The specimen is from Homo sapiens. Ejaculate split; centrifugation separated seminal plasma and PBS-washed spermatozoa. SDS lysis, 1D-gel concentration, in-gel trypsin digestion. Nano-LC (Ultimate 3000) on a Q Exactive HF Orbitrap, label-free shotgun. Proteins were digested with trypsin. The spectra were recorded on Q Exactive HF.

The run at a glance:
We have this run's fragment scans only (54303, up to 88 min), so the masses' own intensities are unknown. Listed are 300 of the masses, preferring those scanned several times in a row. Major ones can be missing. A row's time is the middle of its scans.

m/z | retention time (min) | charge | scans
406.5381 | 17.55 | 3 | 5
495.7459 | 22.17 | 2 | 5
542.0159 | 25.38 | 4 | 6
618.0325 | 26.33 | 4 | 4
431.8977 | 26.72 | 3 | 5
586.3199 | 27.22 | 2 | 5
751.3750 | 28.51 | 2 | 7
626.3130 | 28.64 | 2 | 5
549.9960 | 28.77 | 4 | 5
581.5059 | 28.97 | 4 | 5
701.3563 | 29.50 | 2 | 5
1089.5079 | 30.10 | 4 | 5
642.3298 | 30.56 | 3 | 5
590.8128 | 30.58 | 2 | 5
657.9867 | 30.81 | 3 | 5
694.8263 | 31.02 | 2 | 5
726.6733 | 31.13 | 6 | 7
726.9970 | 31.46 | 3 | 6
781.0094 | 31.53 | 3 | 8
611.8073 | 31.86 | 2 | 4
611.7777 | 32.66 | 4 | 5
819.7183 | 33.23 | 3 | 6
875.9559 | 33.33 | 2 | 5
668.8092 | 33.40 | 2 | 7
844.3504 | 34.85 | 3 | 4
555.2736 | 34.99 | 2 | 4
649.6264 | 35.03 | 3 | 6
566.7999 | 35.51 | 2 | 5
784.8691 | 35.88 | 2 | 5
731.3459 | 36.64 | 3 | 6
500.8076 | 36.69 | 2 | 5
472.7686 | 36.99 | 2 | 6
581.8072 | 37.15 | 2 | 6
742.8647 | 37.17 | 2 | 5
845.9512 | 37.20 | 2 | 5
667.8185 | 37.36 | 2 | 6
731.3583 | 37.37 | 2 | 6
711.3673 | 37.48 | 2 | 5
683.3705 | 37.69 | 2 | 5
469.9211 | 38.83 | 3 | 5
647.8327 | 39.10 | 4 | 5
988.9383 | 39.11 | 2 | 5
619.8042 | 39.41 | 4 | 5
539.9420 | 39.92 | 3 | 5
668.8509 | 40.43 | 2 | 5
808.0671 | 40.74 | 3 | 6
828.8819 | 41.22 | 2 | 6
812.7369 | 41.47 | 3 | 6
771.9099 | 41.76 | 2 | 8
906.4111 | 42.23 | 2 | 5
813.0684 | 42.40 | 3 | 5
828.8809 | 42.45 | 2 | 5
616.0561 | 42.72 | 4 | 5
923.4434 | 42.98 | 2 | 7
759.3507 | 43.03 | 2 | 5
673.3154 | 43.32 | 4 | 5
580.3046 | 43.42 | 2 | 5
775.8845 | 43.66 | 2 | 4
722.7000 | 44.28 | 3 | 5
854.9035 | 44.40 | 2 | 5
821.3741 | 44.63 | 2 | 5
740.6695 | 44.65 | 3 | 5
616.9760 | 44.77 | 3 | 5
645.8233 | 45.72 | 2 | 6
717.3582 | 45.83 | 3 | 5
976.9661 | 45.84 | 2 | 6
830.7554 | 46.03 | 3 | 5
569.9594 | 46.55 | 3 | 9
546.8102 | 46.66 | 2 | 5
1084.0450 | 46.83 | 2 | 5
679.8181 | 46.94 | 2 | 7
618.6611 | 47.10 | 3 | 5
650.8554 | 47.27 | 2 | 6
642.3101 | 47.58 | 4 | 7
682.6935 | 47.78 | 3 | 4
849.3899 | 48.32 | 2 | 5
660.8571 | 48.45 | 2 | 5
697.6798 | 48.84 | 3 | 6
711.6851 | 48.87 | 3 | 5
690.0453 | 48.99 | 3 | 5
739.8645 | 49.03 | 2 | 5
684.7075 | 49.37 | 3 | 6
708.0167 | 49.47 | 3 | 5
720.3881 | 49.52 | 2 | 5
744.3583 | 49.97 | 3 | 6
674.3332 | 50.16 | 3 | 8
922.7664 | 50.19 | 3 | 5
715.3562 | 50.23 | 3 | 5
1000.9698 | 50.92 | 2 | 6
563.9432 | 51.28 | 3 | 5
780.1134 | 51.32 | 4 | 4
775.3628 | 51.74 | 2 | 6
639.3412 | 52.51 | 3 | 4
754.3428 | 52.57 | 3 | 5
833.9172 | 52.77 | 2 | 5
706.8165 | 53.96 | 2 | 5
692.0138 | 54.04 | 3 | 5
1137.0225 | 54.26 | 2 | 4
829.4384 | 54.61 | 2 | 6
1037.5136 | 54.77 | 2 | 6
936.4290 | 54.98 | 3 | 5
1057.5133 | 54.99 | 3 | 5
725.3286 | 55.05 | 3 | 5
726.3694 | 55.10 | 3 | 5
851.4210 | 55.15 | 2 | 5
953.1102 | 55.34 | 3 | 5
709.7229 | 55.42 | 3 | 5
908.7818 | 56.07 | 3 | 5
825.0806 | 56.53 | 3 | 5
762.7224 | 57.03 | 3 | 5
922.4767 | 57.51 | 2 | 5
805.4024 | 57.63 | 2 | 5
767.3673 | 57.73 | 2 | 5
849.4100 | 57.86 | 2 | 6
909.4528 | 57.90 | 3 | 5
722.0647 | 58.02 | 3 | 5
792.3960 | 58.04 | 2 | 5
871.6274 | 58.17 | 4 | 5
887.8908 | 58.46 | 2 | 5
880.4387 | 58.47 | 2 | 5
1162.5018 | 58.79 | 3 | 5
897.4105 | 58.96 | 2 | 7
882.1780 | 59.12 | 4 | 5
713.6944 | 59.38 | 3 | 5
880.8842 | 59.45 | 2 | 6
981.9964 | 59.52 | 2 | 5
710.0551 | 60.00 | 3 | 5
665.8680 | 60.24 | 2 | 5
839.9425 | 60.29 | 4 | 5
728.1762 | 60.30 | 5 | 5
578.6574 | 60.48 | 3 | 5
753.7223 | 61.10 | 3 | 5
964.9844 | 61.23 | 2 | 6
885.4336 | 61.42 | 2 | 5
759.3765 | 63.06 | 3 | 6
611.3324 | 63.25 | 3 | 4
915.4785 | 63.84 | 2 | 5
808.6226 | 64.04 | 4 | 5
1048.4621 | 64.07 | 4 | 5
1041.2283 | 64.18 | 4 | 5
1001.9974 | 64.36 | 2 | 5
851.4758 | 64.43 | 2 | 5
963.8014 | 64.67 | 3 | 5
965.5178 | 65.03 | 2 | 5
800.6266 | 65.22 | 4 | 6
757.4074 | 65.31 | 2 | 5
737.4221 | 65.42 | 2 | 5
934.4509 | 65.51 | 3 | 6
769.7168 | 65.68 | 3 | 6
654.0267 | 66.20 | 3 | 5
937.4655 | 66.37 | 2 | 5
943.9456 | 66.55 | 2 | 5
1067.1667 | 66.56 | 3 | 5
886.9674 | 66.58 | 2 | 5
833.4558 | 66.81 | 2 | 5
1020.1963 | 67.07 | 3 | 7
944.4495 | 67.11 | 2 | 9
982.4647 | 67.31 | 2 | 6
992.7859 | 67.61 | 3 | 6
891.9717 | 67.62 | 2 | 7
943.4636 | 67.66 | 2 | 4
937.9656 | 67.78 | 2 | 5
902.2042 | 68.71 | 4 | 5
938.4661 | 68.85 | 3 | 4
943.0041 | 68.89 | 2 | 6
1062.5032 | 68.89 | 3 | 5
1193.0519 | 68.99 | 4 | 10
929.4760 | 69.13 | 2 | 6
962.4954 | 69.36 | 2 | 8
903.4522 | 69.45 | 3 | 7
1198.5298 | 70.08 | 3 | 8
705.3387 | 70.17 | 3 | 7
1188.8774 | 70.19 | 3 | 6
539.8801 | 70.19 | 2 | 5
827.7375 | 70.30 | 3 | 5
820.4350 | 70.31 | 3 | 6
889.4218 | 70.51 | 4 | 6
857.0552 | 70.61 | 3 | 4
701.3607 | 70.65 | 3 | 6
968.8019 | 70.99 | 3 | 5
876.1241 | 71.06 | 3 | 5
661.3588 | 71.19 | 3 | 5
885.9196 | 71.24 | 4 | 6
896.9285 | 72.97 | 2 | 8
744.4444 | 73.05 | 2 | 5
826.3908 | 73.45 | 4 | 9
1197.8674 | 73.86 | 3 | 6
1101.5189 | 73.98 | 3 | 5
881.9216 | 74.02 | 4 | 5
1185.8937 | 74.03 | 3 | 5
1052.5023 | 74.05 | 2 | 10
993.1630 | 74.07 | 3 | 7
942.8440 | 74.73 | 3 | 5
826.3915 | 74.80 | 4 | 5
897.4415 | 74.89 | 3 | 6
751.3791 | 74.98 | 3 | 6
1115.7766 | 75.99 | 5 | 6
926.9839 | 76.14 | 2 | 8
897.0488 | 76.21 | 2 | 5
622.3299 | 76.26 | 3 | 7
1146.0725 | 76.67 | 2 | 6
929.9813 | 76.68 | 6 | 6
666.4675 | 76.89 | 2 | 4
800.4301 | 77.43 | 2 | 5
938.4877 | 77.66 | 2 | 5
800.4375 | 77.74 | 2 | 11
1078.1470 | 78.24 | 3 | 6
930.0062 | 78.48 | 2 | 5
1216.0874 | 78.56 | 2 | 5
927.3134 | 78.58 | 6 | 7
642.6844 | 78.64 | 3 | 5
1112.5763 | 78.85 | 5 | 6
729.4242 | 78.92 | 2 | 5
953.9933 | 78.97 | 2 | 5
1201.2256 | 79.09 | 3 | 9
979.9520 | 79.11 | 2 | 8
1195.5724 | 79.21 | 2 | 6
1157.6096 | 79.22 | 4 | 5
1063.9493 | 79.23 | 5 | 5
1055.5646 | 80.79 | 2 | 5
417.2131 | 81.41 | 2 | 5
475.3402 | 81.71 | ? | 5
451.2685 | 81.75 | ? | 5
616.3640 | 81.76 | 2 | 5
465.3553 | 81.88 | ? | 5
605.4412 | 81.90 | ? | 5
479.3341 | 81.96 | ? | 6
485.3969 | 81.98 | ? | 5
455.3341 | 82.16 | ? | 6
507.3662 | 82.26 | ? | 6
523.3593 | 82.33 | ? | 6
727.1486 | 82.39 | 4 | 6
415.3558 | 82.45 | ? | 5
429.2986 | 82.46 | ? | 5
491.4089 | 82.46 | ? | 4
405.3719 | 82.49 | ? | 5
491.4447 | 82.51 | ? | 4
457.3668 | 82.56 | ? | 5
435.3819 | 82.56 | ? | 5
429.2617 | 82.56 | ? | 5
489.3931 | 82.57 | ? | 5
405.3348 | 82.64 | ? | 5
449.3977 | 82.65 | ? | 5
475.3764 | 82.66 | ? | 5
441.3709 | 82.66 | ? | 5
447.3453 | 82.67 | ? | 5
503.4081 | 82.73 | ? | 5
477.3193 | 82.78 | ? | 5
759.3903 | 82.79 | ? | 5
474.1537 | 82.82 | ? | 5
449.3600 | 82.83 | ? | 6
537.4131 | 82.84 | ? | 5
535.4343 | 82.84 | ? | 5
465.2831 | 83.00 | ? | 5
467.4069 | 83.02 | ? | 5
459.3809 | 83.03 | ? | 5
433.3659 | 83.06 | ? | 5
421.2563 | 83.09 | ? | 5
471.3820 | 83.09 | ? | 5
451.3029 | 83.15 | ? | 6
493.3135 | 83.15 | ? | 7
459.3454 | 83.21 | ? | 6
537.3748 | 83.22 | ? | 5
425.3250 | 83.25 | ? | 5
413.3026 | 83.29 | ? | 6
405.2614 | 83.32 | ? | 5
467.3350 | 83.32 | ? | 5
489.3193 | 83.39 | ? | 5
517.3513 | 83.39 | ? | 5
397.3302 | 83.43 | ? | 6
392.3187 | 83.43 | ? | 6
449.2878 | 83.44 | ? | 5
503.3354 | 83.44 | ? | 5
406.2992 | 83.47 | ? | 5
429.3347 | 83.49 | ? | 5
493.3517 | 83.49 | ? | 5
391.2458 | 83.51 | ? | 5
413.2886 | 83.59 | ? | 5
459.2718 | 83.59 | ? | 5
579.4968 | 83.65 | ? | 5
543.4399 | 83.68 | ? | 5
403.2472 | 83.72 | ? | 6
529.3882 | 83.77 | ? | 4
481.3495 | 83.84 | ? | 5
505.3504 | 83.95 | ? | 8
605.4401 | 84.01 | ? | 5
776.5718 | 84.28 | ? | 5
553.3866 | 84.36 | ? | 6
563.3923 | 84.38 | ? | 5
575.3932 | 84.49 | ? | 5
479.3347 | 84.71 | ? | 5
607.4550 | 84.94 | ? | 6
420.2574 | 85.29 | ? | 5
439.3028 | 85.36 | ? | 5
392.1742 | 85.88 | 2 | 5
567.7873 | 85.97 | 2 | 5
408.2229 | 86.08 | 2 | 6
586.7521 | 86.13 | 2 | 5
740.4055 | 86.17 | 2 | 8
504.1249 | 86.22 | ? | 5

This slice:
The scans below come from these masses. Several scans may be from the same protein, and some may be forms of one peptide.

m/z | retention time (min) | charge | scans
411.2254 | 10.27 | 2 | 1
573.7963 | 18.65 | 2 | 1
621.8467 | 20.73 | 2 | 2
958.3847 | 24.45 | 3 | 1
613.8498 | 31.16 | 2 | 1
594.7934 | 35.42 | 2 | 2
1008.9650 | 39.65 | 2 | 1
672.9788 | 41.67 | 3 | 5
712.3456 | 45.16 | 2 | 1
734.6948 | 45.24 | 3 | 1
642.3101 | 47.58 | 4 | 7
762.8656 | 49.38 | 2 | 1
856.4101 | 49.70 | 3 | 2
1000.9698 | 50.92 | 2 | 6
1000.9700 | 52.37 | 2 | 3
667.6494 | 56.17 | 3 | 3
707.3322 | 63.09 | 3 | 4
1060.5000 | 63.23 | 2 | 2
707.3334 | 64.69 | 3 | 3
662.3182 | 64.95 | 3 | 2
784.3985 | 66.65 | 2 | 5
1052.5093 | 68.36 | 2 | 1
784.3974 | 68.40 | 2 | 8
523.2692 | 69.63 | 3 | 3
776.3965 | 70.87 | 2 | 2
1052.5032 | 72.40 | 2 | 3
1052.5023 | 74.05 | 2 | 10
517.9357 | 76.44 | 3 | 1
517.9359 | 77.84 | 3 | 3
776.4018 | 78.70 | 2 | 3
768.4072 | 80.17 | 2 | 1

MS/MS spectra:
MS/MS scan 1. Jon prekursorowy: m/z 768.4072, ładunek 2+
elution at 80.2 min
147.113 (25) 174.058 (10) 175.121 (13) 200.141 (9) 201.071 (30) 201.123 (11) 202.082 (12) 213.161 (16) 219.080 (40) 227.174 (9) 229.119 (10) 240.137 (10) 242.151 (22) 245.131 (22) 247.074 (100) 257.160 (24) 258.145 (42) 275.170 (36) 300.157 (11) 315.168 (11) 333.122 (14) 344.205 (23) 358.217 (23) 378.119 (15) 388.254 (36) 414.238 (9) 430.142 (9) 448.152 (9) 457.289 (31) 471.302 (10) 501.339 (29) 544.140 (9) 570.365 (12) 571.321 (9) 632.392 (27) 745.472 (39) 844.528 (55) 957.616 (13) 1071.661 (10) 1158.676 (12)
Candidates, best first:
#1 MDMSNIVLMLIQK (0.99)
Source protein: A-kinase anchor protein 4 (AKAP4, Q5JQC9)
Peak assignments:
mz,ion
147.113,y1
202.082,int SN
213.161,int IV
219.080,a2
227.174,int LI
242.151,int IQ
245.131,int LM
247.074,b2
257.160,y2-H2O
258.145,y2-NH3
275.170,y2
315.168,int SNI
333.122,int MSN
358.217,int LML
378.119,b3
388.254,y3
448.152,int DMSN
471.302,int LMLI
501.339,y4
632.392,y5
745.472,y6
844.528,y7
957.616,y8
1071.661,y9
1158.676,y10

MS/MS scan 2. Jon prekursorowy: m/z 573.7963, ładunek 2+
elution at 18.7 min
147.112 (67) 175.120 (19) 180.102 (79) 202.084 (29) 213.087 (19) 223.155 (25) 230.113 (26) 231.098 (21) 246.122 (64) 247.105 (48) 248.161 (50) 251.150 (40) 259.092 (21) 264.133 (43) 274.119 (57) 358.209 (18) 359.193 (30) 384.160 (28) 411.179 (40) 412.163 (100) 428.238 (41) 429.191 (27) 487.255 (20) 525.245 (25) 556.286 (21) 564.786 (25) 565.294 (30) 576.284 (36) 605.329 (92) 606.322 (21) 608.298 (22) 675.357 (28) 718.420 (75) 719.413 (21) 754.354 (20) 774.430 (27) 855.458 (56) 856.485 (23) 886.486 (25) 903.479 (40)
Candidates, best first:
#1 QYHLTQQTK (0.99)
Source protein: A-kinase anchor protein 4 (AKAP4, Q5JQC9)
Peak assignments:
mz,ion
147.112,y1
223.155,int HL-CO
230.113,int TQ
248.161,y2
251.150,int HL
264.133,a2
274.119,b2-H2O
358.209,y3-H2O
359.193,y3-NH3
411.179,b3-H2O
412.163,b3-NH3
428.238,y7^2
429.191,b3
487.255,y4-NH3
525.245,b4-NH3
564.786,p-H2O^2
565.294,p-NH3^2
605.329,y5
718.420,y6
754.354,b6-NH3
855.458,y7

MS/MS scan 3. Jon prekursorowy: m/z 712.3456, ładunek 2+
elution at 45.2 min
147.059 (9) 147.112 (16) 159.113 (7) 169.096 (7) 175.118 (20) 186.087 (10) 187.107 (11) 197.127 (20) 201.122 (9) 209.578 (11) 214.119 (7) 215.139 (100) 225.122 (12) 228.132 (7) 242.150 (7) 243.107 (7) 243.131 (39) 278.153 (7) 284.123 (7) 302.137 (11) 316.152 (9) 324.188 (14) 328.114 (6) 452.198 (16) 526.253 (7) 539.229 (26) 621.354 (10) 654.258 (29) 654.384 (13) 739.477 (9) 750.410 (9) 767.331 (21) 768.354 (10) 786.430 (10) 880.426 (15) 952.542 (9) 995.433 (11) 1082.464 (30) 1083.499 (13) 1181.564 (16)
Candidates, best first:
#1 EIVSDLIDSC(+71.04)MK (0.90)
Source protein: A-kinase anchor protein 4 (AKAP4, Q5JQC9)
Peak assignments:
mz,ion
147.112,y1
159.113,int VS-CO
169.096,int VS-H2O
187.107,int VS
215.139,a2
225.122,b2-H2O
243.131,b2
278.153,y2
316.152,int SDL
324.188,b3-H2O
452.198,y3
526.253,b5-H2O
539.229,y4
654.258,y5
767.331,y6
880.426,y7
1082.464,y9
1181.564,y10

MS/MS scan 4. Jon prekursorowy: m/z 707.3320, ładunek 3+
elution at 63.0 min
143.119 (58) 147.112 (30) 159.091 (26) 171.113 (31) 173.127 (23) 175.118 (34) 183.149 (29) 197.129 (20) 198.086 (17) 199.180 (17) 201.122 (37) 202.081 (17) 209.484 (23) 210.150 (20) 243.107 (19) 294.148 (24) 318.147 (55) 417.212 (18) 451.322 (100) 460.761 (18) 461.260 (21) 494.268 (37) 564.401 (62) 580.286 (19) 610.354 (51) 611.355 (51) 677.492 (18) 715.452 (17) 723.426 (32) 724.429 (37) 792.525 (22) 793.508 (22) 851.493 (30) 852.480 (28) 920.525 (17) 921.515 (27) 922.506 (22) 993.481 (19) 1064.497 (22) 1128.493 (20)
Candidates, best first:
#1 GLM(+15.99)VYANQVASDMMVSLM(+15.99)K (0.90)
Source protein: A-kinase anchor protein 4 (AKAP4, Q5JQC9)
Peak assignments:
mz,ion
143.119,a2
147.112,y1
171.113,b2
294.148,y2
318.147,b3
417.212,b4
494.268,y4
580.286,b5
1128.493,y10

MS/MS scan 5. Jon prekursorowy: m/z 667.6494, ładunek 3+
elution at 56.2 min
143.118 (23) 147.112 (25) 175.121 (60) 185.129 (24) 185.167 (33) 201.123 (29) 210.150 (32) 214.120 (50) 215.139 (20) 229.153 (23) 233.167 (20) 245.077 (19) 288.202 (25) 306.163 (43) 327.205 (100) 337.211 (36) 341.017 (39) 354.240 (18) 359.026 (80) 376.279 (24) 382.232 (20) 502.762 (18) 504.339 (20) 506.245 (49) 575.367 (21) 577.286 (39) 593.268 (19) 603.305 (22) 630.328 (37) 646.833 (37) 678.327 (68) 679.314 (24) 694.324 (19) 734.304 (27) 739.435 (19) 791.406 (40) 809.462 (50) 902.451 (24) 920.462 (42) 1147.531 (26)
Candidates, best first:
#1 IASEM(+15.99)AYEAVELTAAEMR (0.90)
Source protein: A-kinase anchor protein 4 (AKAP4, Q5JQC9)
Peak assignments:
mz,ion
175.121,y1
185.129,b2
306.163,y2
506.245,y4
577.286,y5
678.327,y6
791.406,y7
902.451,y8-H2O
920.462,y8

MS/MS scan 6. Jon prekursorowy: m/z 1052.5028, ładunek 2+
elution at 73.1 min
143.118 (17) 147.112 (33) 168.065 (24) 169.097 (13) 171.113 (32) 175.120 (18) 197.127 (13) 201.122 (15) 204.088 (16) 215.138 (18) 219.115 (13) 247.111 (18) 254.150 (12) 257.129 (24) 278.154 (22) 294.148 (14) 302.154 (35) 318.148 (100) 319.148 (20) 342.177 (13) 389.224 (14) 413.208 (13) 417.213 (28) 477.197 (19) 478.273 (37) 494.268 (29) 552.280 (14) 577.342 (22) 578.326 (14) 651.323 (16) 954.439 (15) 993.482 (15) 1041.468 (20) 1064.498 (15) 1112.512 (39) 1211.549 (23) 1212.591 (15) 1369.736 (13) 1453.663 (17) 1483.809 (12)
Compared with scan 4, this peptide measures about 15.98 Da lighter. Shared peaks include scan 4's b2, b3, b4 and y1. Moved by the same mass: scan 4's y4 to 478.273, y10 to 1112.512.
Candidates, best first:
#1 GLM(+15.99)VYANQVASDMMVSLMK (0.99)
Source protein: A-kinase anchor protein 4 (AKAP4, Q5JQC9)
Peak assignments:
mz,ion
143.118,a2
147.112,y1
171.113,b2
201.122,int SL
219.115,int M(+15.99)V-CO
247.111,int M(+15.99)V
254.150,b3-CH4SO
278.154,y2
318.148,b3
342.177,int NQV
389.224,a4
417.213,b4
478.273,y4
577.342,y5
651.323,b6
954.439,y8
1041.468,y9
1112.512,y10
1453.663,y13

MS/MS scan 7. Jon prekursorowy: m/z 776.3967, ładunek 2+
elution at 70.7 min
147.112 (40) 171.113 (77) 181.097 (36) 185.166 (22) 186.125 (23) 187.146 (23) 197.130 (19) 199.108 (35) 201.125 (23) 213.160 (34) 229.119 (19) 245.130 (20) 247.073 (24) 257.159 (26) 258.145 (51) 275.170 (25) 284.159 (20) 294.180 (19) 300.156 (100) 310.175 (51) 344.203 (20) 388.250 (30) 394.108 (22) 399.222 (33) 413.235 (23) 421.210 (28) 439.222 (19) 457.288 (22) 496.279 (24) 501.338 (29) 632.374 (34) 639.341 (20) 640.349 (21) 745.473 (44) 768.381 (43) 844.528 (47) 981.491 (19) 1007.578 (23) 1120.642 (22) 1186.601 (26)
Relative to scan 1, the neutral mass is about 15.98 Da heavier. Recurring here: that scan's b2, y1, y2, y3, y4 and y7. Moved by the same mass: scan 1's b3 to 394.108.
Candidates, best first:
#1 MDM(+15.99)SNIVLMLIQK (0.90)
Source protein: A-kinase anchor protein 4 (AKAP4, Q5JQC9)
Peak assignments:
mz,ion
147.112,y1
247.073,b2
257.159,y2-H2O
258.145,y2-NH3
275.170,y2
388.250,y3
394.108,b3
501.338,y4
632.374,y5
844.528,y7

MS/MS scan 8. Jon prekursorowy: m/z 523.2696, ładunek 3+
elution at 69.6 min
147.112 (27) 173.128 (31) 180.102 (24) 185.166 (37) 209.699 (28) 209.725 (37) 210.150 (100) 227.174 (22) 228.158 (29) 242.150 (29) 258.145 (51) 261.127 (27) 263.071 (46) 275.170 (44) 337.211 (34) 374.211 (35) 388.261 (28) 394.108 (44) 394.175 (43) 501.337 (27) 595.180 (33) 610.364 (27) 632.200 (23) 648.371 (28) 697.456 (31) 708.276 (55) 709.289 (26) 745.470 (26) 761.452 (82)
Against scan 7, this peptide measures about 16.01 Da heavier. Shared peaks include that scan's b3, y1, y2 and y4. Shifted by that mass: that scan's y5 to 648.371.
Candidates, best first:
#1 M(+15.99)DMSNIVLM(+15.99)LIQK (0.85)
#2 MDM(+15.99)SNIVLM(+15.99)LIQK (0.15)
The fragments leave the site open.
Source protein: A-kinase anchor protein 4 (AKAP4, Q5JQC9)
Peak assignments, taking the likeliest candidate:
mz,ion
147.112,y1
227.174,int LI
242.150,int IQ
258.145,y2-NH3
261.127,int LM(+15.99)
263.071,b2
275.170,y2
374.211,int LM(+15.99)L
394.108,b3
501.337,y4
595.180,b5
648.371,y5
697.456,y6-CH4SO
708.276,b6
761.452,y6

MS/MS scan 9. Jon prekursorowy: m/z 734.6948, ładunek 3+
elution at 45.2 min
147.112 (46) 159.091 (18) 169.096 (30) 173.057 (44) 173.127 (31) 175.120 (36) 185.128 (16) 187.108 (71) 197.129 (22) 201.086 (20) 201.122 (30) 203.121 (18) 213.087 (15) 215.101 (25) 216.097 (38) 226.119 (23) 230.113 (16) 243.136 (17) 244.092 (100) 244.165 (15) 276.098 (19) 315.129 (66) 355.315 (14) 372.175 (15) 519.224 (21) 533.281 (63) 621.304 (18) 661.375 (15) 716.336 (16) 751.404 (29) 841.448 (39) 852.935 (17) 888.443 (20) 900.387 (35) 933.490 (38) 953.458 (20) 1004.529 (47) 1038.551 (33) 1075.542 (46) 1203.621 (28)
Candidates, best first:
#1 DGAALAELEEQAASANKPNFR (0.90)
Source protein: A-kinase anchor protein 4 (AKAP4, Q5JQC9)
Peak assignments:
mz,ion
173.057,b2
175.120,y1
216.097,a3
230.113,int AAS
244.092,b3
315.129,b4
372.175,int ELE
533.281,y4
661.375,y5
933.490,y8
1004.529,y9
1203.621,y11

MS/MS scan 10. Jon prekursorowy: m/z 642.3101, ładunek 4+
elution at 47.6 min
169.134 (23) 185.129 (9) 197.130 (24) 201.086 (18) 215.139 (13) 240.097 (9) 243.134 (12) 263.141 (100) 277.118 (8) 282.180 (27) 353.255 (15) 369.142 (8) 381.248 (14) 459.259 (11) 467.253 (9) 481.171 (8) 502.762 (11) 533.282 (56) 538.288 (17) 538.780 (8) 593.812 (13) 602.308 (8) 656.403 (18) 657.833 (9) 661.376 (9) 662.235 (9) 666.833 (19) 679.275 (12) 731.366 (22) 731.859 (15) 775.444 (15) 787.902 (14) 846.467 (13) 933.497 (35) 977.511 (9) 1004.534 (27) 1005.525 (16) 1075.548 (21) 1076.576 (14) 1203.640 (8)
Compared with scan 9, this peptide measures about 364.15 Da heavier. Recurring here: scan 9's y4, y5, y8, y9 and y11. Moved by the same mass: scan 9's b4 to 679.275 (b7 here).
Candidates, best first:
#1 YSNDGAALAELEEQAASANKPNFR (0.90)
Source protein: A-kinase anchor protein 4 (AKAP4, Q5JQC9)
Peak assignments:
mz,ion
185.129,int AL
201.086,int AE
215.139,int EL-CO
243.134,int EL
467.253,y8^2
502.762,y9^2
533.282,y4
538.288,y10^2
593.812,y11-NH3^2
602.308,y11^2
657.833,y12-H2O^2
661.376,y5
662.235,b7-NH3
666.833,y12^2
679.275,b7
731.366,y13^2
787.902,y14^2
846.467,y7
933.497,y8
1004.534,y9
1075.548,y10
1203.640,y11

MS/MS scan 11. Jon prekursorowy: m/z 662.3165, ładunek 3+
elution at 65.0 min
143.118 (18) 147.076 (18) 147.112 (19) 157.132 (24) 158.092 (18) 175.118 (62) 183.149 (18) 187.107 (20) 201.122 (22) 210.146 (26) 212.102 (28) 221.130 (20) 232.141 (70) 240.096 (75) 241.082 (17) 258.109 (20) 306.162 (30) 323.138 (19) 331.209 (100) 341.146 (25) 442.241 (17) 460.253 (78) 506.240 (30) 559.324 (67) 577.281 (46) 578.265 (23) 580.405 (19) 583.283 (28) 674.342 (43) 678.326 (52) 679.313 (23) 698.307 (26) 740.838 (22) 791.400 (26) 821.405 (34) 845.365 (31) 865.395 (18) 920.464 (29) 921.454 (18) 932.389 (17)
Relative to scan 5, the neutral mass is about 16.00 Da lighter. Shared peaks include scan 5's y1, y2, y4, y5, y6, y7 and y8.
Candidates, best first:
#1 IASEMAYEAVELTAAEMR (0.90)
Source protein: A-kinase anchor protein 4 (AKAP4, Q5JQC9)
Peak assignments:
mz,ion
157.132,a2
158.092,y1-NH3
175.118,y1
306.162,y2
506.240,y4
577.281,y5
678.326,y6
791.400,y7
920.464,y8

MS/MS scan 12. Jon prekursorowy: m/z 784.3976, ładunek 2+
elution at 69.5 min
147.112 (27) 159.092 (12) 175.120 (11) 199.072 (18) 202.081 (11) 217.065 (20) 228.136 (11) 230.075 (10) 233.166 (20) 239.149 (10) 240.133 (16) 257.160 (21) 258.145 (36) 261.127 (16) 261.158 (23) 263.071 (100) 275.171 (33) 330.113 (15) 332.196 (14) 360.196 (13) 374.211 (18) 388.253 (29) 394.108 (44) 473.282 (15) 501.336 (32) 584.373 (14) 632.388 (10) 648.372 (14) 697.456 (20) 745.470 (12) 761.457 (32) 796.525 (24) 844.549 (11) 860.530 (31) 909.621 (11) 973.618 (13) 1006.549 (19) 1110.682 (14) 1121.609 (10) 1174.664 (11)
The same neutral mass as scan 8, at another charge and at about the same time. The peaks in common include scan 8's b2, b3, y1, y2, y4, y5 and y6.
Candidates, best first:
#1 M(+15.99)DMSNIVLM(+15.99)LIQK (0.95)
Source protein: A-kinase anchor protein 4 (AKAP4, Q5JQC9)
Peak assignments:
mz,ion
147.112,y1
199.072,b2-CH4SO
202.081,int SN
257.160,y2-H2O
258.145,y2-NH3
261.127,int LM(+15.99)
263.071,b2
275.171,y2
330.113,b3-CH4SO
360.196,int VLM(+15.99)
374.211,int LM(+15.99)L
388.253,y3
394.108,b3
501.336,y4
584.373,y5-CH4SO
648.372,y5
697.456,y6-CH4SO
761.457,y6
796.525,y7-CH4SO
860.530,y7
973.618,y8
1110.682,y10-CH4SO
1174.664,y10

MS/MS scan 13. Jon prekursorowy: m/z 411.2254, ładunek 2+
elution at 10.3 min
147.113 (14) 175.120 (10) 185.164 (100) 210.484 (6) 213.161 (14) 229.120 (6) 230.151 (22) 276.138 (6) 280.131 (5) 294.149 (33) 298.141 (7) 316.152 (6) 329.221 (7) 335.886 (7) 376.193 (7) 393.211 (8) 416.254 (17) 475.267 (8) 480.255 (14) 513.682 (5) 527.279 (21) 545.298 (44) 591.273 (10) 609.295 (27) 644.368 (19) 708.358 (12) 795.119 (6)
Candidates, best first:
#1 LVESVM(+15.99)K (0.99)
Source protein: A-kinase anchor protein 4 (AKAP4, Q5JQC9)
Peak assignments:
mz,ion
147.113,y1
185.164,a2
213.161,b2
229.120,int VE
230.151,y2-CH4SO
276.138,y2-H2O
294.149,y2
298.141,int VES-H2O
316.152,int VES
329.221,y3-CH4SO
376.193,y3-NH3
393.211,y3
416.254,y4-CH4SO
480.255,y4
545.298,y5-CH4SO
591.273,y5-H2O
609.295,y5
708.358,y6

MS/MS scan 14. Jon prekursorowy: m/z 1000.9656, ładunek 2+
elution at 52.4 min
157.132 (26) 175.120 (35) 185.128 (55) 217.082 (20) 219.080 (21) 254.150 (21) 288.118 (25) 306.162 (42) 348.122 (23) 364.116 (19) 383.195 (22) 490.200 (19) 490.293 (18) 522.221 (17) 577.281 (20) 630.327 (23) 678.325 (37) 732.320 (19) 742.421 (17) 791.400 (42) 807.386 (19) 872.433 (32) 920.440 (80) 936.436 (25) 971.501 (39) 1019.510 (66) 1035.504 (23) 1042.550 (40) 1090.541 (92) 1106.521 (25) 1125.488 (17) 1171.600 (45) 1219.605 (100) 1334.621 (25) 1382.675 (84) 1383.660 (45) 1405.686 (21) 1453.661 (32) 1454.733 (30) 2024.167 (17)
The same neutral mass as scan 5, in a different charge state, but 4 min earlier. The peaks in common include scan 5's b2, y1, y2, y5, y6 and y7.
Candidates, best first:
#1 IASEM(+15.99)AYEAVELTAAEMR (0.99)
Source protein: A-kinase anchor protein 4 (AKAP4, Q5JQC9)
Peak assignments:
mz,ion
157.132,a2
175.120,y1
185.128,b2
217.082,int SE
219.080,int M(+15.99)A
254.150,b3-H2O
288.118,int ASE
306.162,y2
348.122,int EM(+15.99)A
364.116,int SEM(+15.99)
383.195,b4-H2O
577.281,y5
678.325,y6
791.400,y7
920.440,y8
1019.510,y9
1090.541,y10
1219.605,y11
1382.675,y12

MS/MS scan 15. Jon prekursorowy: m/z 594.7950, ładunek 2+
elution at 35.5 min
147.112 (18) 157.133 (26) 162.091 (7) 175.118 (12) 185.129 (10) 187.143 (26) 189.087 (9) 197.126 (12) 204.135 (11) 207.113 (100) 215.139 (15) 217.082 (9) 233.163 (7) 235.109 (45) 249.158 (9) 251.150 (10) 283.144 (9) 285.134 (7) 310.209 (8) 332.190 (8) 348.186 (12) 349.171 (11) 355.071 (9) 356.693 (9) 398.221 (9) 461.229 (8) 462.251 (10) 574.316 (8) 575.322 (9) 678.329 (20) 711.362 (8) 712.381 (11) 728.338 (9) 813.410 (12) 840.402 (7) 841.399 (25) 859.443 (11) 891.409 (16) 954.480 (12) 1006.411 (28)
Candidates, best first:
#1 SFLYSELSN(+0.98)K (0.98)
Source protein: A-kinase anchor protein 4 (AKAP4, Q5JQC9)
Peak assignments:
mz,ion
147.112,y1
189.087,int SE-CO
207.113,a2
217.082,int SE
235.109,b2
348.186,b3
349.171,y3
462.251,y4
678.329,y6
840.402,b7
841.399,y7
954.480,y8

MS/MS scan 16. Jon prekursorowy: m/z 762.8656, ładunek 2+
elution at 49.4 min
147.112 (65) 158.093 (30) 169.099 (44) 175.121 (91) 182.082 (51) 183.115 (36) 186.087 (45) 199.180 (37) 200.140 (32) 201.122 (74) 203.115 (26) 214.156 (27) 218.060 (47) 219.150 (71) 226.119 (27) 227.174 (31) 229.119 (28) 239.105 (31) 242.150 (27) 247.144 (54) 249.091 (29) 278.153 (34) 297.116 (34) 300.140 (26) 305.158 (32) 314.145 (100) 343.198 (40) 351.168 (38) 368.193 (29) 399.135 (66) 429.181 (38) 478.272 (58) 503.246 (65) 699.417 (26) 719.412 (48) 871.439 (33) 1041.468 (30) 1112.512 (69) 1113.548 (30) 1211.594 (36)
Relative to scan 6, this peptide measures about 579.27 Da lighter. Recurring here: that scan's y1, y2, y4, y9 and y10.
Candidates, best first:
#1 ANQVASDMMVSLMK (0.99)
Source protein: A-kinase anchor protein 4 (AKAP4, Q5JQC9)
Peak assignments:
mz,ion
147.112,y1
158.093,a2
186.087,b2
278.153,y2
297.116,b3-NH3
314.145,b3
478.272,y4
1041.468,y9
1112.512,y10
1211.594,y11

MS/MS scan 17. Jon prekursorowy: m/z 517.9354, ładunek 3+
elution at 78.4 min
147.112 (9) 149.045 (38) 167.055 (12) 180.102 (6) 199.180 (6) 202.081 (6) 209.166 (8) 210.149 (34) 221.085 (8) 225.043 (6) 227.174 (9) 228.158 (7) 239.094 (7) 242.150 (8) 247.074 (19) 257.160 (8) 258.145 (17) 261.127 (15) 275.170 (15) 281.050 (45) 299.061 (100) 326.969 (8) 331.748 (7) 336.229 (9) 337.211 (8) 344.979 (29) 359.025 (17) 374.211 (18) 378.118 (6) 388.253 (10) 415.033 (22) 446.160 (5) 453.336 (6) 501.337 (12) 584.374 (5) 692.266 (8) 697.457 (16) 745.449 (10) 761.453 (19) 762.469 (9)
Same neutral mass as scan 7, in a different charge state, but 8 min later. A modification may sit on another residue here, which would move the fragments between the two sites. Shared peaks include scan 7's b2, y1, y2, y3 and y4.
Candidates, best first:
#1 MDMSNIVLM(+15.99)LIQK (0.99)
Source protein: A-kinase anchor protein 4 (AKAP4, Q5JQC9)
Peak assignments:
mz,ion
147.112,y1
247.074,b2
257.160,y2-H2O
258.145,y2-NH3
275.170,y2
378.118,b3
388.253,y3
501.337,y4
584.374,y5-CH4SO
692.266,b6
697.457,y6-CH4SO
761.453,y6

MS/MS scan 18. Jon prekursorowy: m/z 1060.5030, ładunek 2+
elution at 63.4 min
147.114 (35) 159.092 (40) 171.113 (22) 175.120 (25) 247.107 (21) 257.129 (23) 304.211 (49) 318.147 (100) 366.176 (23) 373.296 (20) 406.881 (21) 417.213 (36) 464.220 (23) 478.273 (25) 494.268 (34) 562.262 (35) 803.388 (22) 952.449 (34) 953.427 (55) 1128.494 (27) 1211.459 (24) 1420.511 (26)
Candidates, best first:
#1 GLM(+15.99)VYANQVASDM(+15.99)MVSLMK (0.35)
#2 GLM(+15.99)VYANQVASDMM(+15.99)VSLMK (0.35)
#3 GLM(+15.99)VYANQVASDMMVSLM(+15.99)K (0.20)
The fragments leave the site open.
Source protein: A-kinase anchor protein 4 (AKAP4, Q5JQC9)
Peak assignments, taking the likeliest candidate:
mz,ion
147.114,y1
171.113,b2
318.147,b3
417.213,b4
478.273,y4
562.262,b5-H2O
952.449,y8-H2O
953.427,y8-NH3
1128.494,y10

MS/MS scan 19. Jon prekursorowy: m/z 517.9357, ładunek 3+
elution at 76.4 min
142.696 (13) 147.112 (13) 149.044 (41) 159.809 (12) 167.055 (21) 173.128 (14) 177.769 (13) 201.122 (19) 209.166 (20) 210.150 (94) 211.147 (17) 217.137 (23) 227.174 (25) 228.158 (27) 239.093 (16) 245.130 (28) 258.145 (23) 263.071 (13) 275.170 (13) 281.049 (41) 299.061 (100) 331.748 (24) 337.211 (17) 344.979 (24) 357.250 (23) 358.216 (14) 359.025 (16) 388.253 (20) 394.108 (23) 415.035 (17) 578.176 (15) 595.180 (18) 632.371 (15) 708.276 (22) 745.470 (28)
The same precursor as scan 17, but 2 min earlier. A modification may sit on another residue here, which would move the fragments between the two sites. The peaks in common include that scan's y1, y2 and y3.
Candidates, best first:
#1 M(+15.99)DMSNIVLMLIQK (0.70)
#2 MDM(+15.99)SNIVLMLIQK (0.30)
The fragments leave the site open.
Source protein: A-kinase anchor protein 4 (AKAP4, Q5JQC9)
Peak assignments, taking the likeliest candidate:
mz,ion
147.112,y1
258.145,y2-NH3
263.071,b2
275.170,y2
358.216,int LML
388.253,y3
394.108,b3
595.180,b5
632.371,y5
708.276,b6
745.470,y6

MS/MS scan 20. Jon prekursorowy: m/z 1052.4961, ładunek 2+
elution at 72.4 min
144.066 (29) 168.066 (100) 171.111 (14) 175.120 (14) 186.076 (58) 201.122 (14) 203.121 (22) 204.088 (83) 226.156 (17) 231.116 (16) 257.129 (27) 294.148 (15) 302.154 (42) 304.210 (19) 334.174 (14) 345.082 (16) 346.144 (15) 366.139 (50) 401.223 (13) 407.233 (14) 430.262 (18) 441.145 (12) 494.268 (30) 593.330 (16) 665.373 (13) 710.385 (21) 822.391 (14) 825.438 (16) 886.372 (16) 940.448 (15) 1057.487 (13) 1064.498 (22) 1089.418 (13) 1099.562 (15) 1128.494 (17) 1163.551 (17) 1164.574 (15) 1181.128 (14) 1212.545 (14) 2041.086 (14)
Against scan 4, this peptide measures about 16.00 Da lighter. Shared peaks include scan 4's b2, y2, y4 and y10. Shifted by that mass: that scan's b3 to 302.154, b4 to 401.223.
Candidates, best first:
#1 GLMVYANQVASDMMVSLM(+15.99)K (0.99)
Source protein: A-kinase anchor protein 4 (AKAP4, Q5JQC9)
Peak assignments:
mz,ion
171.111,b2
294.148,y2
302.154,b3
401.223,b4
407.233,y3
494.268,y4
593.330,y5
1057.487,y9
1128.494,y10

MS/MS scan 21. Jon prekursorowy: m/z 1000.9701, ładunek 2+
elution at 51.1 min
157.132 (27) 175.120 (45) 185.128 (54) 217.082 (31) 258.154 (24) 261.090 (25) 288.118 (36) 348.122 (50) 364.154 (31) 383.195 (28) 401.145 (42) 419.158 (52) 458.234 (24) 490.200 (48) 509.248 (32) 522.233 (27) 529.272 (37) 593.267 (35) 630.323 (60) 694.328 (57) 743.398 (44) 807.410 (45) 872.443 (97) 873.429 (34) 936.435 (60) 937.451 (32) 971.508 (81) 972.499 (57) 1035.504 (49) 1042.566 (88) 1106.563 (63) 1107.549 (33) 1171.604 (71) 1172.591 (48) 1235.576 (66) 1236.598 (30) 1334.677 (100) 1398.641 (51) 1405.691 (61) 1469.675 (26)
Relative to scan 11, this peptide measures about 16.00 Da heavier. Recurring here: that scan's y1. Shifted by that mass: that scan's y4 to 522.233, y5 to 593.267, y6 to 694.328, y7 to 807.410.
Candidates, best first:
#1 IASEMAYEAVELTAAEM(+15.99)R (0.99)
Source protein: A-kinase anchor protein 4 (AKAP4, Q5JQC9)
Peak assignments:
mz,ion
157.132,a2
175.120,y1
185.128,b2
258.154,y2-CH4SO
288.118,int ASE
348.122,int SEM
383.195,b4-H2O
419.158,int ASEM
458.234,y4-CH4SO
509.248,y9-H2O^2
522.233,y4
529.272,y5-CH4SO
593.267,y5
694.328,y6
743.398,y7-CH4SO
807.410,y7
872.443,y8-CH4SO
936.435,y8
971.508,y9-CH4SO
1035.504,y9
1106.563,y10
1235.576,y11
1398.641,y12
1405.691,y13-CH4SO
1469.675,y13

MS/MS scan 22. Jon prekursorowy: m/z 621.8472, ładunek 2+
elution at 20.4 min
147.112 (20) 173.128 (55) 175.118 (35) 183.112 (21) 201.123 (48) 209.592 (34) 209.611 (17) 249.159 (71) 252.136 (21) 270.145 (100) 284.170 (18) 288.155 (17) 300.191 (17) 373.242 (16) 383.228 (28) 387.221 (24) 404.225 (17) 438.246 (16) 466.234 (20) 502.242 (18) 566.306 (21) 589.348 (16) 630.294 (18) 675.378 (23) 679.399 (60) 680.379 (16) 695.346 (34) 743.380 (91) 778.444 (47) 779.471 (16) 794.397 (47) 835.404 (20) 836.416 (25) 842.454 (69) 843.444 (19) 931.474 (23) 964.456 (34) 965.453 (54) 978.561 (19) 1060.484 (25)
Candidates, best first:
#1 LSSLVIQM(+15.99)AHK (0.99)
Source protein: A-kinase anchor protein 4 (AKAP4, Q5JQC9)
Peak assignments:
mz,ion
147.112,y1
173.128,a2
183.112,b2-H2O
201.123,b2
270.145,b3-H2O
284.170,y2
288.155,b3
300.191,int SLV
383.228,b4-H2O
387.221,int SSLV
438.246,y4-CH4SO
502.242,y4
566.306,y5-CH4SO
630.294,y5
743.380,y6
842.454,y7

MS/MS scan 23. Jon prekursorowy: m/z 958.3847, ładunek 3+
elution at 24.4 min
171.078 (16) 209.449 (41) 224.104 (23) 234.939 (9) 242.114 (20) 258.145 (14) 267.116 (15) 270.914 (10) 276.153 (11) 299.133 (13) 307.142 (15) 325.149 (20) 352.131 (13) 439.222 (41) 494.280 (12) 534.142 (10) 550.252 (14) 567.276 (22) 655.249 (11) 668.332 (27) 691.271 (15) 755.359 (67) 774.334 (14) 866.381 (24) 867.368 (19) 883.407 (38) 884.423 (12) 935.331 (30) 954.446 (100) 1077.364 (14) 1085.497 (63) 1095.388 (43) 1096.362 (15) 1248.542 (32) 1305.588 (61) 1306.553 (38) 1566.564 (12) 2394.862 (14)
Candidates, best first:
#1 GKDTC(+57.02)EEDC(+57.02)PGSTMGYMAQSTQYEK (0.99)
Source protein: A-kinase anchor protein 4 (AKAP4, Q5JQC9)
Peak assignments:
mz,ion
224.104,int PGS-H2O
242.114,int PGS
258.145,y2-H2O
276.153,y2
352.131,int MGY
439.222,y3
550.252,y4-NH3
567.276,y4
668.332,y5
691.271,b6
755.359,y6
866.381,y7-NH3
883.407,y7
935.331,b8
954.446,y8
1077.364,b9-H2O
1085.497,y9
1095.388,b9
1248.542,y10
1305.588,y11

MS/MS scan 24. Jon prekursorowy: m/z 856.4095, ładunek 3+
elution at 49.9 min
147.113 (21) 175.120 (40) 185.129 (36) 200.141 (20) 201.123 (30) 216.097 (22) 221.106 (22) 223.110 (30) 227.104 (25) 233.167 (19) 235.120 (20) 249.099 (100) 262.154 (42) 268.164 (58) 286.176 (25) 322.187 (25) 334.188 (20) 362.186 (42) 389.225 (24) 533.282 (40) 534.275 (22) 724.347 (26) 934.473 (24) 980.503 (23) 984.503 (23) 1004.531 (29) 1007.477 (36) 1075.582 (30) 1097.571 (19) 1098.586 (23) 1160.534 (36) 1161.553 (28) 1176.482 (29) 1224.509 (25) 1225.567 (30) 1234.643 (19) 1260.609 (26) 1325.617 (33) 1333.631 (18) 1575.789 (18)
Candidates, best first:
#1 YSNDGAALAELEEQ(+0.98)AASANKPNFR (0.45)
#2 YSNDGAALAELEEQAASANKPNFR with an M+1 precursor (0.20)
#3 YSNDGAALAELEEQAASAN(+0.98)KPNFR (0.10)
#4 YSNDGAALAELEEQAASANKPN(+0.98)FR (0.05)
Source protein: A-kinase anchor protein 4 (AKAP4, Q5JQC9), if the peptide is right
Peak assignments, taking the likeliest candidate:
mz,ion
175.120,y1
223.110,a2
322.187,y2
533.282,y4
980.503,y18^2
1004.531,y9
1075.582,y10
1333.631,y12
1575.789,y14

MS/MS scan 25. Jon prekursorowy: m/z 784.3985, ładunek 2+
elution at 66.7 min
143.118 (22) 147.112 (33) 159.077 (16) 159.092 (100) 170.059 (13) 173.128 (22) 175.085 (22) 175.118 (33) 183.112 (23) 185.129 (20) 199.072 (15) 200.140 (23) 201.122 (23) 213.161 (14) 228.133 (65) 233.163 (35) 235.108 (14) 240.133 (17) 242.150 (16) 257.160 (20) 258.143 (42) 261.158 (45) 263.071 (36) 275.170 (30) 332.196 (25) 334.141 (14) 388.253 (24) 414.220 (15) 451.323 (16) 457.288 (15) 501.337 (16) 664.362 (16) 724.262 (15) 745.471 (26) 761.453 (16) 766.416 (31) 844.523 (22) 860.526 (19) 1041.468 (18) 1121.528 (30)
The same precursor as scan 12, but 3 min earlier. A modification may sit on another residue here, which would move the fragments between the two sites. Shared peaks include that scan's b2, y1, y2, y3 and y4.
Candidates, best first:
#1 M(+15.99)DM(+15.99)SNIVLMLIQK (0.60)
#2 M(+15.99)DMSNIVLM(+15.99)LIQK (0.35)
The fragments leave the site open.
Source protein: A-kinase anchor protein 4 (AKAP4, Q5JQC9)
Peak assignments, taking the likeliest candidate:
mz,ion
147.112,y1
199.072,b2-CH4SO
257.160,y2-H2O
258.143,y2-NH3
263.071,b2
275.170,y2
388.253,y3
501.337,y4
724.262,b6
844.523,y7

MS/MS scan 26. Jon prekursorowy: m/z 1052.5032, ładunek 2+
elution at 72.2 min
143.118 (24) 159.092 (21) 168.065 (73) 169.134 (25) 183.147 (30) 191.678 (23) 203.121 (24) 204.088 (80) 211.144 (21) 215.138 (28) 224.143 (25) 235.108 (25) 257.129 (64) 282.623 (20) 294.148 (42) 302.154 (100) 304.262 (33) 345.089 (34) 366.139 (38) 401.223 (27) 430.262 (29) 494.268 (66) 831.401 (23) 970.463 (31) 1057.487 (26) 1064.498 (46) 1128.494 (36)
The same precursor as scan 20 and at about the same time. The peaks in common include scan 20's b3, b4, y2, y4, y9 and y10.
Candidates, best first:
#1 GLMVYANQVASDMMVSLM(+15.99)K (0.90)
Source protein: A-kinase anchor protein 4 (AKAP4, Q5JQC9)
Peak assignments:
mz,ion
143.118,a2
294.148,y2
302.154,b3
401.223,b4
494.268,y4
1057.487,y9
1128.494,y10

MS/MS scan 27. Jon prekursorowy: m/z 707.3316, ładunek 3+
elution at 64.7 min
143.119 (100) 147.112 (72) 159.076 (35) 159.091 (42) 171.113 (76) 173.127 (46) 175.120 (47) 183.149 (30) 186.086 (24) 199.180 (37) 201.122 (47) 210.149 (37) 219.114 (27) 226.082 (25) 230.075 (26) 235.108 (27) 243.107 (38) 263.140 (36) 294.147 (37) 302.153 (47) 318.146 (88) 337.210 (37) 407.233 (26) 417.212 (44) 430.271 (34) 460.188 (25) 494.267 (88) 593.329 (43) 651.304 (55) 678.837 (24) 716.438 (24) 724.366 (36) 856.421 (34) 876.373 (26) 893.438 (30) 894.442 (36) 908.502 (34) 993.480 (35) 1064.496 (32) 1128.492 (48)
Same precursor as scan 4, but 2 min later. Shared peaks include scan 4's b2, b3, b4, y1, y2, y4 and y10.
Candidates, best first:
#1 GLM(+15.99)VYANQVASDMMVSLM(+15.99)K (0.99)
Source protein: A-kinase anchor protein 4 (AKAP4, Q5JQC9)
Peak assignments:
mz,ion
143.119,a2
147.112,y1
159.076,int AS
171.113,b2
173.127,int SL-CO
186.086,int AN
201.122,int SL
235.108,int YA
243.107,int NQ
263.140,int VY
294.147,y2
318.146,b3
407.233,y3
417.212,b4
494.267,y4
593.329,y5
651.304,b6
724.366,y6
876.373,b8-NH3
1128.492,y10

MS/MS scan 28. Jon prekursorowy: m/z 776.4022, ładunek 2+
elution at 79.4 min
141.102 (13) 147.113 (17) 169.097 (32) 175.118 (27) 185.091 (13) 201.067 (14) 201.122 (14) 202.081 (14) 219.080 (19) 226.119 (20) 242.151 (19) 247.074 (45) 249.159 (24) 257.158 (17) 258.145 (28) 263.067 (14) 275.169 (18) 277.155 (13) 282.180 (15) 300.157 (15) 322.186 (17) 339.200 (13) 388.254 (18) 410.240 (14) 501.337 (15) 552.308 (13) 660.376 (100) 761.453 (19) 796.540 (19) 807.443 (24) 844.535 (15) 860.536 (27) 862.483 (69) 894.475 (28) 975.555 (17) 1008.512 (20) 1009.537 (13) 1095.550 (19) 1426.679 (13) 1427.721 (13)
Same neutral mass as scan 17, at another charge. Recurring here: scan 17's b2, y1, y2, y3, y4 and y6.
Candidates, best first:
#1 MDMSNIVLM(+15.99)LIQK (0.95)
Source protein: A-kinase anchor protein 4 (AKAP4, Q5JQC9)
Peak assignments:
mz,ion
147.113,y1
219.080,a2
247.074,b2
257.158,y2-H2O
258.145,y2-NH3
275.169,y2
388.254,y3
501.337,y4
761.453,y6
860.536,y7

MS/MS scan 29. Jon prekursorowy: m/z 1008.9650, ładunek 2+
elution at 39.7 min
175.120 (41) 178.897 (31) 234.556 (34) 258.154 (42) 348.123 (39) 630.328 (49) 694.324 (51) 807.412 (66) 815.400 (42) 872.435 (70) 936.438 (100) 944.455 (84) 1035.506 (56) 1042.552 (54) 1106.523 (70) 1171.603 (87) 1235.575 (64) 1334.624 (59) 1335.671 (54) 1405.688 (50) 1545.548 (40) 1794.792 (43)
Against scan 5, the neutral mass is about 15.99 Da heavier. Shared peaks include scan 5's y1. Moved by the same mass: scan 5's y6 to 694.324, y7 to 807.412, y8 to 936.438.
Candidates, best first:
#1 IASEM(+15.99)AYEAVELTAAEM(+15.99)R (0.90)
Source protein: A-kinase anchor protein 4 (AKAP4, Q5JQC9)
Peak assignments:
mz,ion
175.120,y1
258.154,y2-CH4SO
348.123,int EM(+15.99)A
694.324,y6
807.412,y7
936.438,y8
1035.506,y9
1042.552,y10-CH4SO
1171.603,y11-CH4SO
1235.575,y11
1405.688,y13-CH4SO

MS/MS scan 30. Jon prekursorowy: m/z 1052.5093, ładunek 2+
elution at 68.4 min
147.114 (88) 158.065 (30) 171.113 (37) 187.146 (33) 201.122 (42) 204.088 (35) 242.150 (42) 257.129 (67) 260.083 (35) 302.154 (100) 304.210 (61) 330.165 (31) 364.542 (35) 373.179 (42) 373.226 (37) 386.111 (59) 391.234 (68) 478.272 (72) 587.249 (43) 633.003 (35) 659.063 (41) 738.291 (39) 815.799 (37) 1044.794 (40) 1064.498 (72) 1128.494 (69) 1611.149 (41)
The same precursor as scan 6, but 5 min earlier. A modification may sit on another residue here, which would move the fragments between the two sites. The peaks in common include that scan's b2, y1 and y4.
Candidates, best first:
#1 GLMVYANQVASDM(+15.99)MVSLMK (0.50)
#2 GLMVYANQVASDMM(+15.99)VSLMK (0.40)
The fragments leave the site open.
Source protein: A-kinase anchor protein 4 (AKAP4, Q5JQC9)
Peak assignments, taking the likeliest candidate:
mz,ion
147.114,y1
171.113,b2
302.154,b3
373.226,y3-H2O
391.234,y3
478.272,y4
1128.494,y10

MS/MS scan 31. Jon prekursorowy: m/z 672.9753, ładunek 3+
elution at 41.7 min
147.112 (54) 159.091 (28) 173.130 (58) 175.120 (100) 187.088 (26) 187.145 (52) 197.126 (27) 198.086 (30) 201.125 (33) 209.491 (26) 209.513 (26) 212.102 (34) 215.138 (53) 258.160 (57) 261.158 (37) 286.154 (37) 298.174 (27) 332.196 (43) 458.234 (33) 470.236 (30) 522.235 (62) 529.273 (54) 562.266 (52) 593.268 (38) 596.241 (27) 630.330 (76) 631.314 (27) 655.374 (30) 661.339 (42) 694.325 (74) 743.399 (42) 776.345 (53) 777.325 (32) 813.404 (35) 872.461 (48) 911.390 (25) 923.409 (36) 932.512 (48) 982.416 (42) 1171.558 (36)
Relative to scan 5, this peptide measures about 15.98 Da heavier. The peaks in common include that scan's y1. Shifted by that mass: scan 5's y4 to 522.235, y5 to 593.268.
Candidates, best first:
#1 IASEM(+15.99)AYEAVELTAAEM(+15.99)R (0.90)
Source protein: A-kinase anchor protein 4 (AKAP4, Q5JQC9)
Peak assignments:
mz,ion
175.120,y1
458.234,y4-CH4SO
522.235,y4
529.273,y5-CH4SO
593.268,y5
694.325,y6
911.390,b8
982.416,b9

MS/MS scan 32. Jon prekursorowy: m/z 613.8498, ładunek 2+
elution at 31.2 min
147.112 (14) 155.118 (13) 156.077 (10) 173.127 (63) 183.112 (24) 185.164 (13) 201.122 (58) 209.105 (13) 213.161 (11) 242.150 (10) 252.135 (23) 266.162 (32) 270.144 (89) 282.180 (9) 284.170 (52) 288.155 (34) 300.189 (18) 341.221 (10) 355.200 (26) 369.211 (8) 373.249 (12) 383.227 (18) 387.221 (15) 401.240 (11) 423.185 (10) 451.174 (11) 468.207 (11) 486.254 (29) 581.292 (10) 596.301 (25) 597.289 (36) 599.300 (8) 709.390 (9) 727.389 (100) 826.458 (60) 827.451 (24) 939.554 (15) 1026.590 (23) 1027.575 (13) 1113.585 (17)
Relative to scan 22, this peptide measures about 15.99 Da lighter. Shared peaks include scan 22's b2, b3, y1 and y2. Moved by the same mass: scan 22's y4 to 486.254, y6 to 727.389, y7 to 826.458.
Candidates, best first:
#1 LSSLVIQMAHK (0.99)
Source protein: A-kinase anchor protein 4 (AKAP4, Q5JQC9)
Peak assignments:
mz,ion
147.112,y1
173.127,a2
183.112,b2-H2O
185.164,int LV-CO
201.122,b2
209.105,int AH
213.161,int LV
242.150,int IQ
266.162,y2-H2O
270.144,b3-H2O
282.180,int SLV-H2O
284.170,y2
288.155,b3
300.189,int SLV
383.227,b4-H2O
387.221,int SSLV
401.240,b4
486.254,y4
597.289,y5-NH3
727.389,y6
826.458,y7
939.554,y8
1026.590,y9

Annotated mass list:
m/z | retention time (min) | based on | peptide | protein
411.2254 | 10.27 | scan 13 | LVESVM(+15.99)K | AKAP4
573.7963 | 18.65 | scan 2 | QYHLTQQTK | AKAP4
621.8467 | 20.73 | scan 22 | LSSLVIQM(+15.99)AHK | AKAP4
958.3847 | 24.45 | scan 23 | GKDTC(+57.02)EEDC(+57.02)PGSTMGYMAQSTQYEK | AKAP4
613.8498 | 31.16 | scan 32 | LSSLVIQMAHK | AKAP4
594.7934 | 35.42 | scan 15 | SFLYSELSN(+0.98)K | AKAP4
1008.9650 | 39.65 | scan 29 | IASEM(+15.99)AYEAVELTAAEM(+15.99)R | AKAP4
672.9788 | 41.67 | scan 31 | IASEM(+15.99)AYEAVELTAAEM(+15.99)R | AKAP4
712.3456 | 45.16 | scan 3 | EIVSDLIDSC(+71.04)MK | AKAP4
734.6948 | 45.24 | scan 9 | DGAALAELEEQAASANKPNFR | AKAP4
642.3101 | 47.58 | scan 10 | YSNDGAALAELEEQAASANKPNFR | AKAP4
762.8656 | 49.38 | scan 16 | ANQVASDMMVSLMK | AKAP4
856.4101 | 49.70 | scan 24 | YSNDGAALAELEEQ(+0.98)AASANKPNFR (only a guess) | AKAP4, if the peptide is right
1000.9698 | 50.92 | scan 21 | IASEMAYEAVELTAAEM(+15.99)R | AKAP4
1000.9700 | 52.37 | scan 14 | IASEM(+15.99)AYEAVELTAAEMR | AKAP4
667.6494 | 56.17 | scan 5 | IASEM(+15.99)AYEAVELTAAEMR | AKAP4
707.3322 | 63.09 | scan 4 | GLM(+15.99)VYANQVASDMMVSLM(+15.99)K | AKAP4
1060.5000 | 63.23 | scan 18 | GLM(+15.99)VYANQVASDM(+15.99)MVSLMK (site uncertain) | AKAP4
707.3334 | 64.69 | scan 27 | GLM(+15.99)VYANQVASDMMVSLM(+15.99)K | AKAP4
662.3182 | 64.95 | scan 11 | IASEMAYEAVELTAAEMR | AKAP4
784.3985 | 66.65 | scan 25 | M(+15.99)DM(+15.99)SNIVLMLIQK (site uncertain) | AKAP4
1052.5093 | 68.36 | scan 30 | GLMVYANQVASDM(+15.99)MVSLMK (site uncertain) | AKAP4
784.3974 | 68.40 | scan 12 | M(+15.99)DMSNIVLM(+15.99)LIQK | AKAP4
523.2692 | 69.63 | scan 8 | M(+15.99)DMSNIVLM(+15.99)LIQK (site uncertain) | AKAP4
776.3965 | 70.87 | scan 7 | MDM(+15.99)SNIVLMLIQK | AKAP4
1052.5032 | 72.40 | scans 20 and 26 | GLMVYANQVASDMMVSLM(+15.99)K | AKAP4
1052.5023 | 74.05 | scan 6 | GLM(+15.99)VYANQVASDMMVSLMK | AKAP4
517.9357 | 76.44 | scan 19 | M(+15.99)DMSNIVLMLIQK (site uncertain) | AKAP4
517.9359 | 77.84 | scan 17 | MDMSNIVLM(+15.99)LIQK | AKAP4
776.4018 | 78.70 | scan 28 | MDMSNIVLM(+15.99)LIQK | AKAP4
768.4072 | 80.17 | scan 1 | MDMSNIVLMLIQK | AKAP4

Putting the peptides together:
- Scans 1, 2, 3, 4, 5, 6, 7, 8, 9, 10, 11, 12, 13, 14, 15, 16, 17, 18, 19, 20, 21, 22, 23, 25, 26, 27, 28, 29, 30, 31 and 32: 12 peptides of A-kinase anchor protein 4 (AKAP4, Q5JQC9). These scans cover residues 224-234, 270-287, 300-309, 332-350, 377-388, 553-586, 624-636, 700-706 and 714-737 of its 854 residues. Scan 24 may belong here too.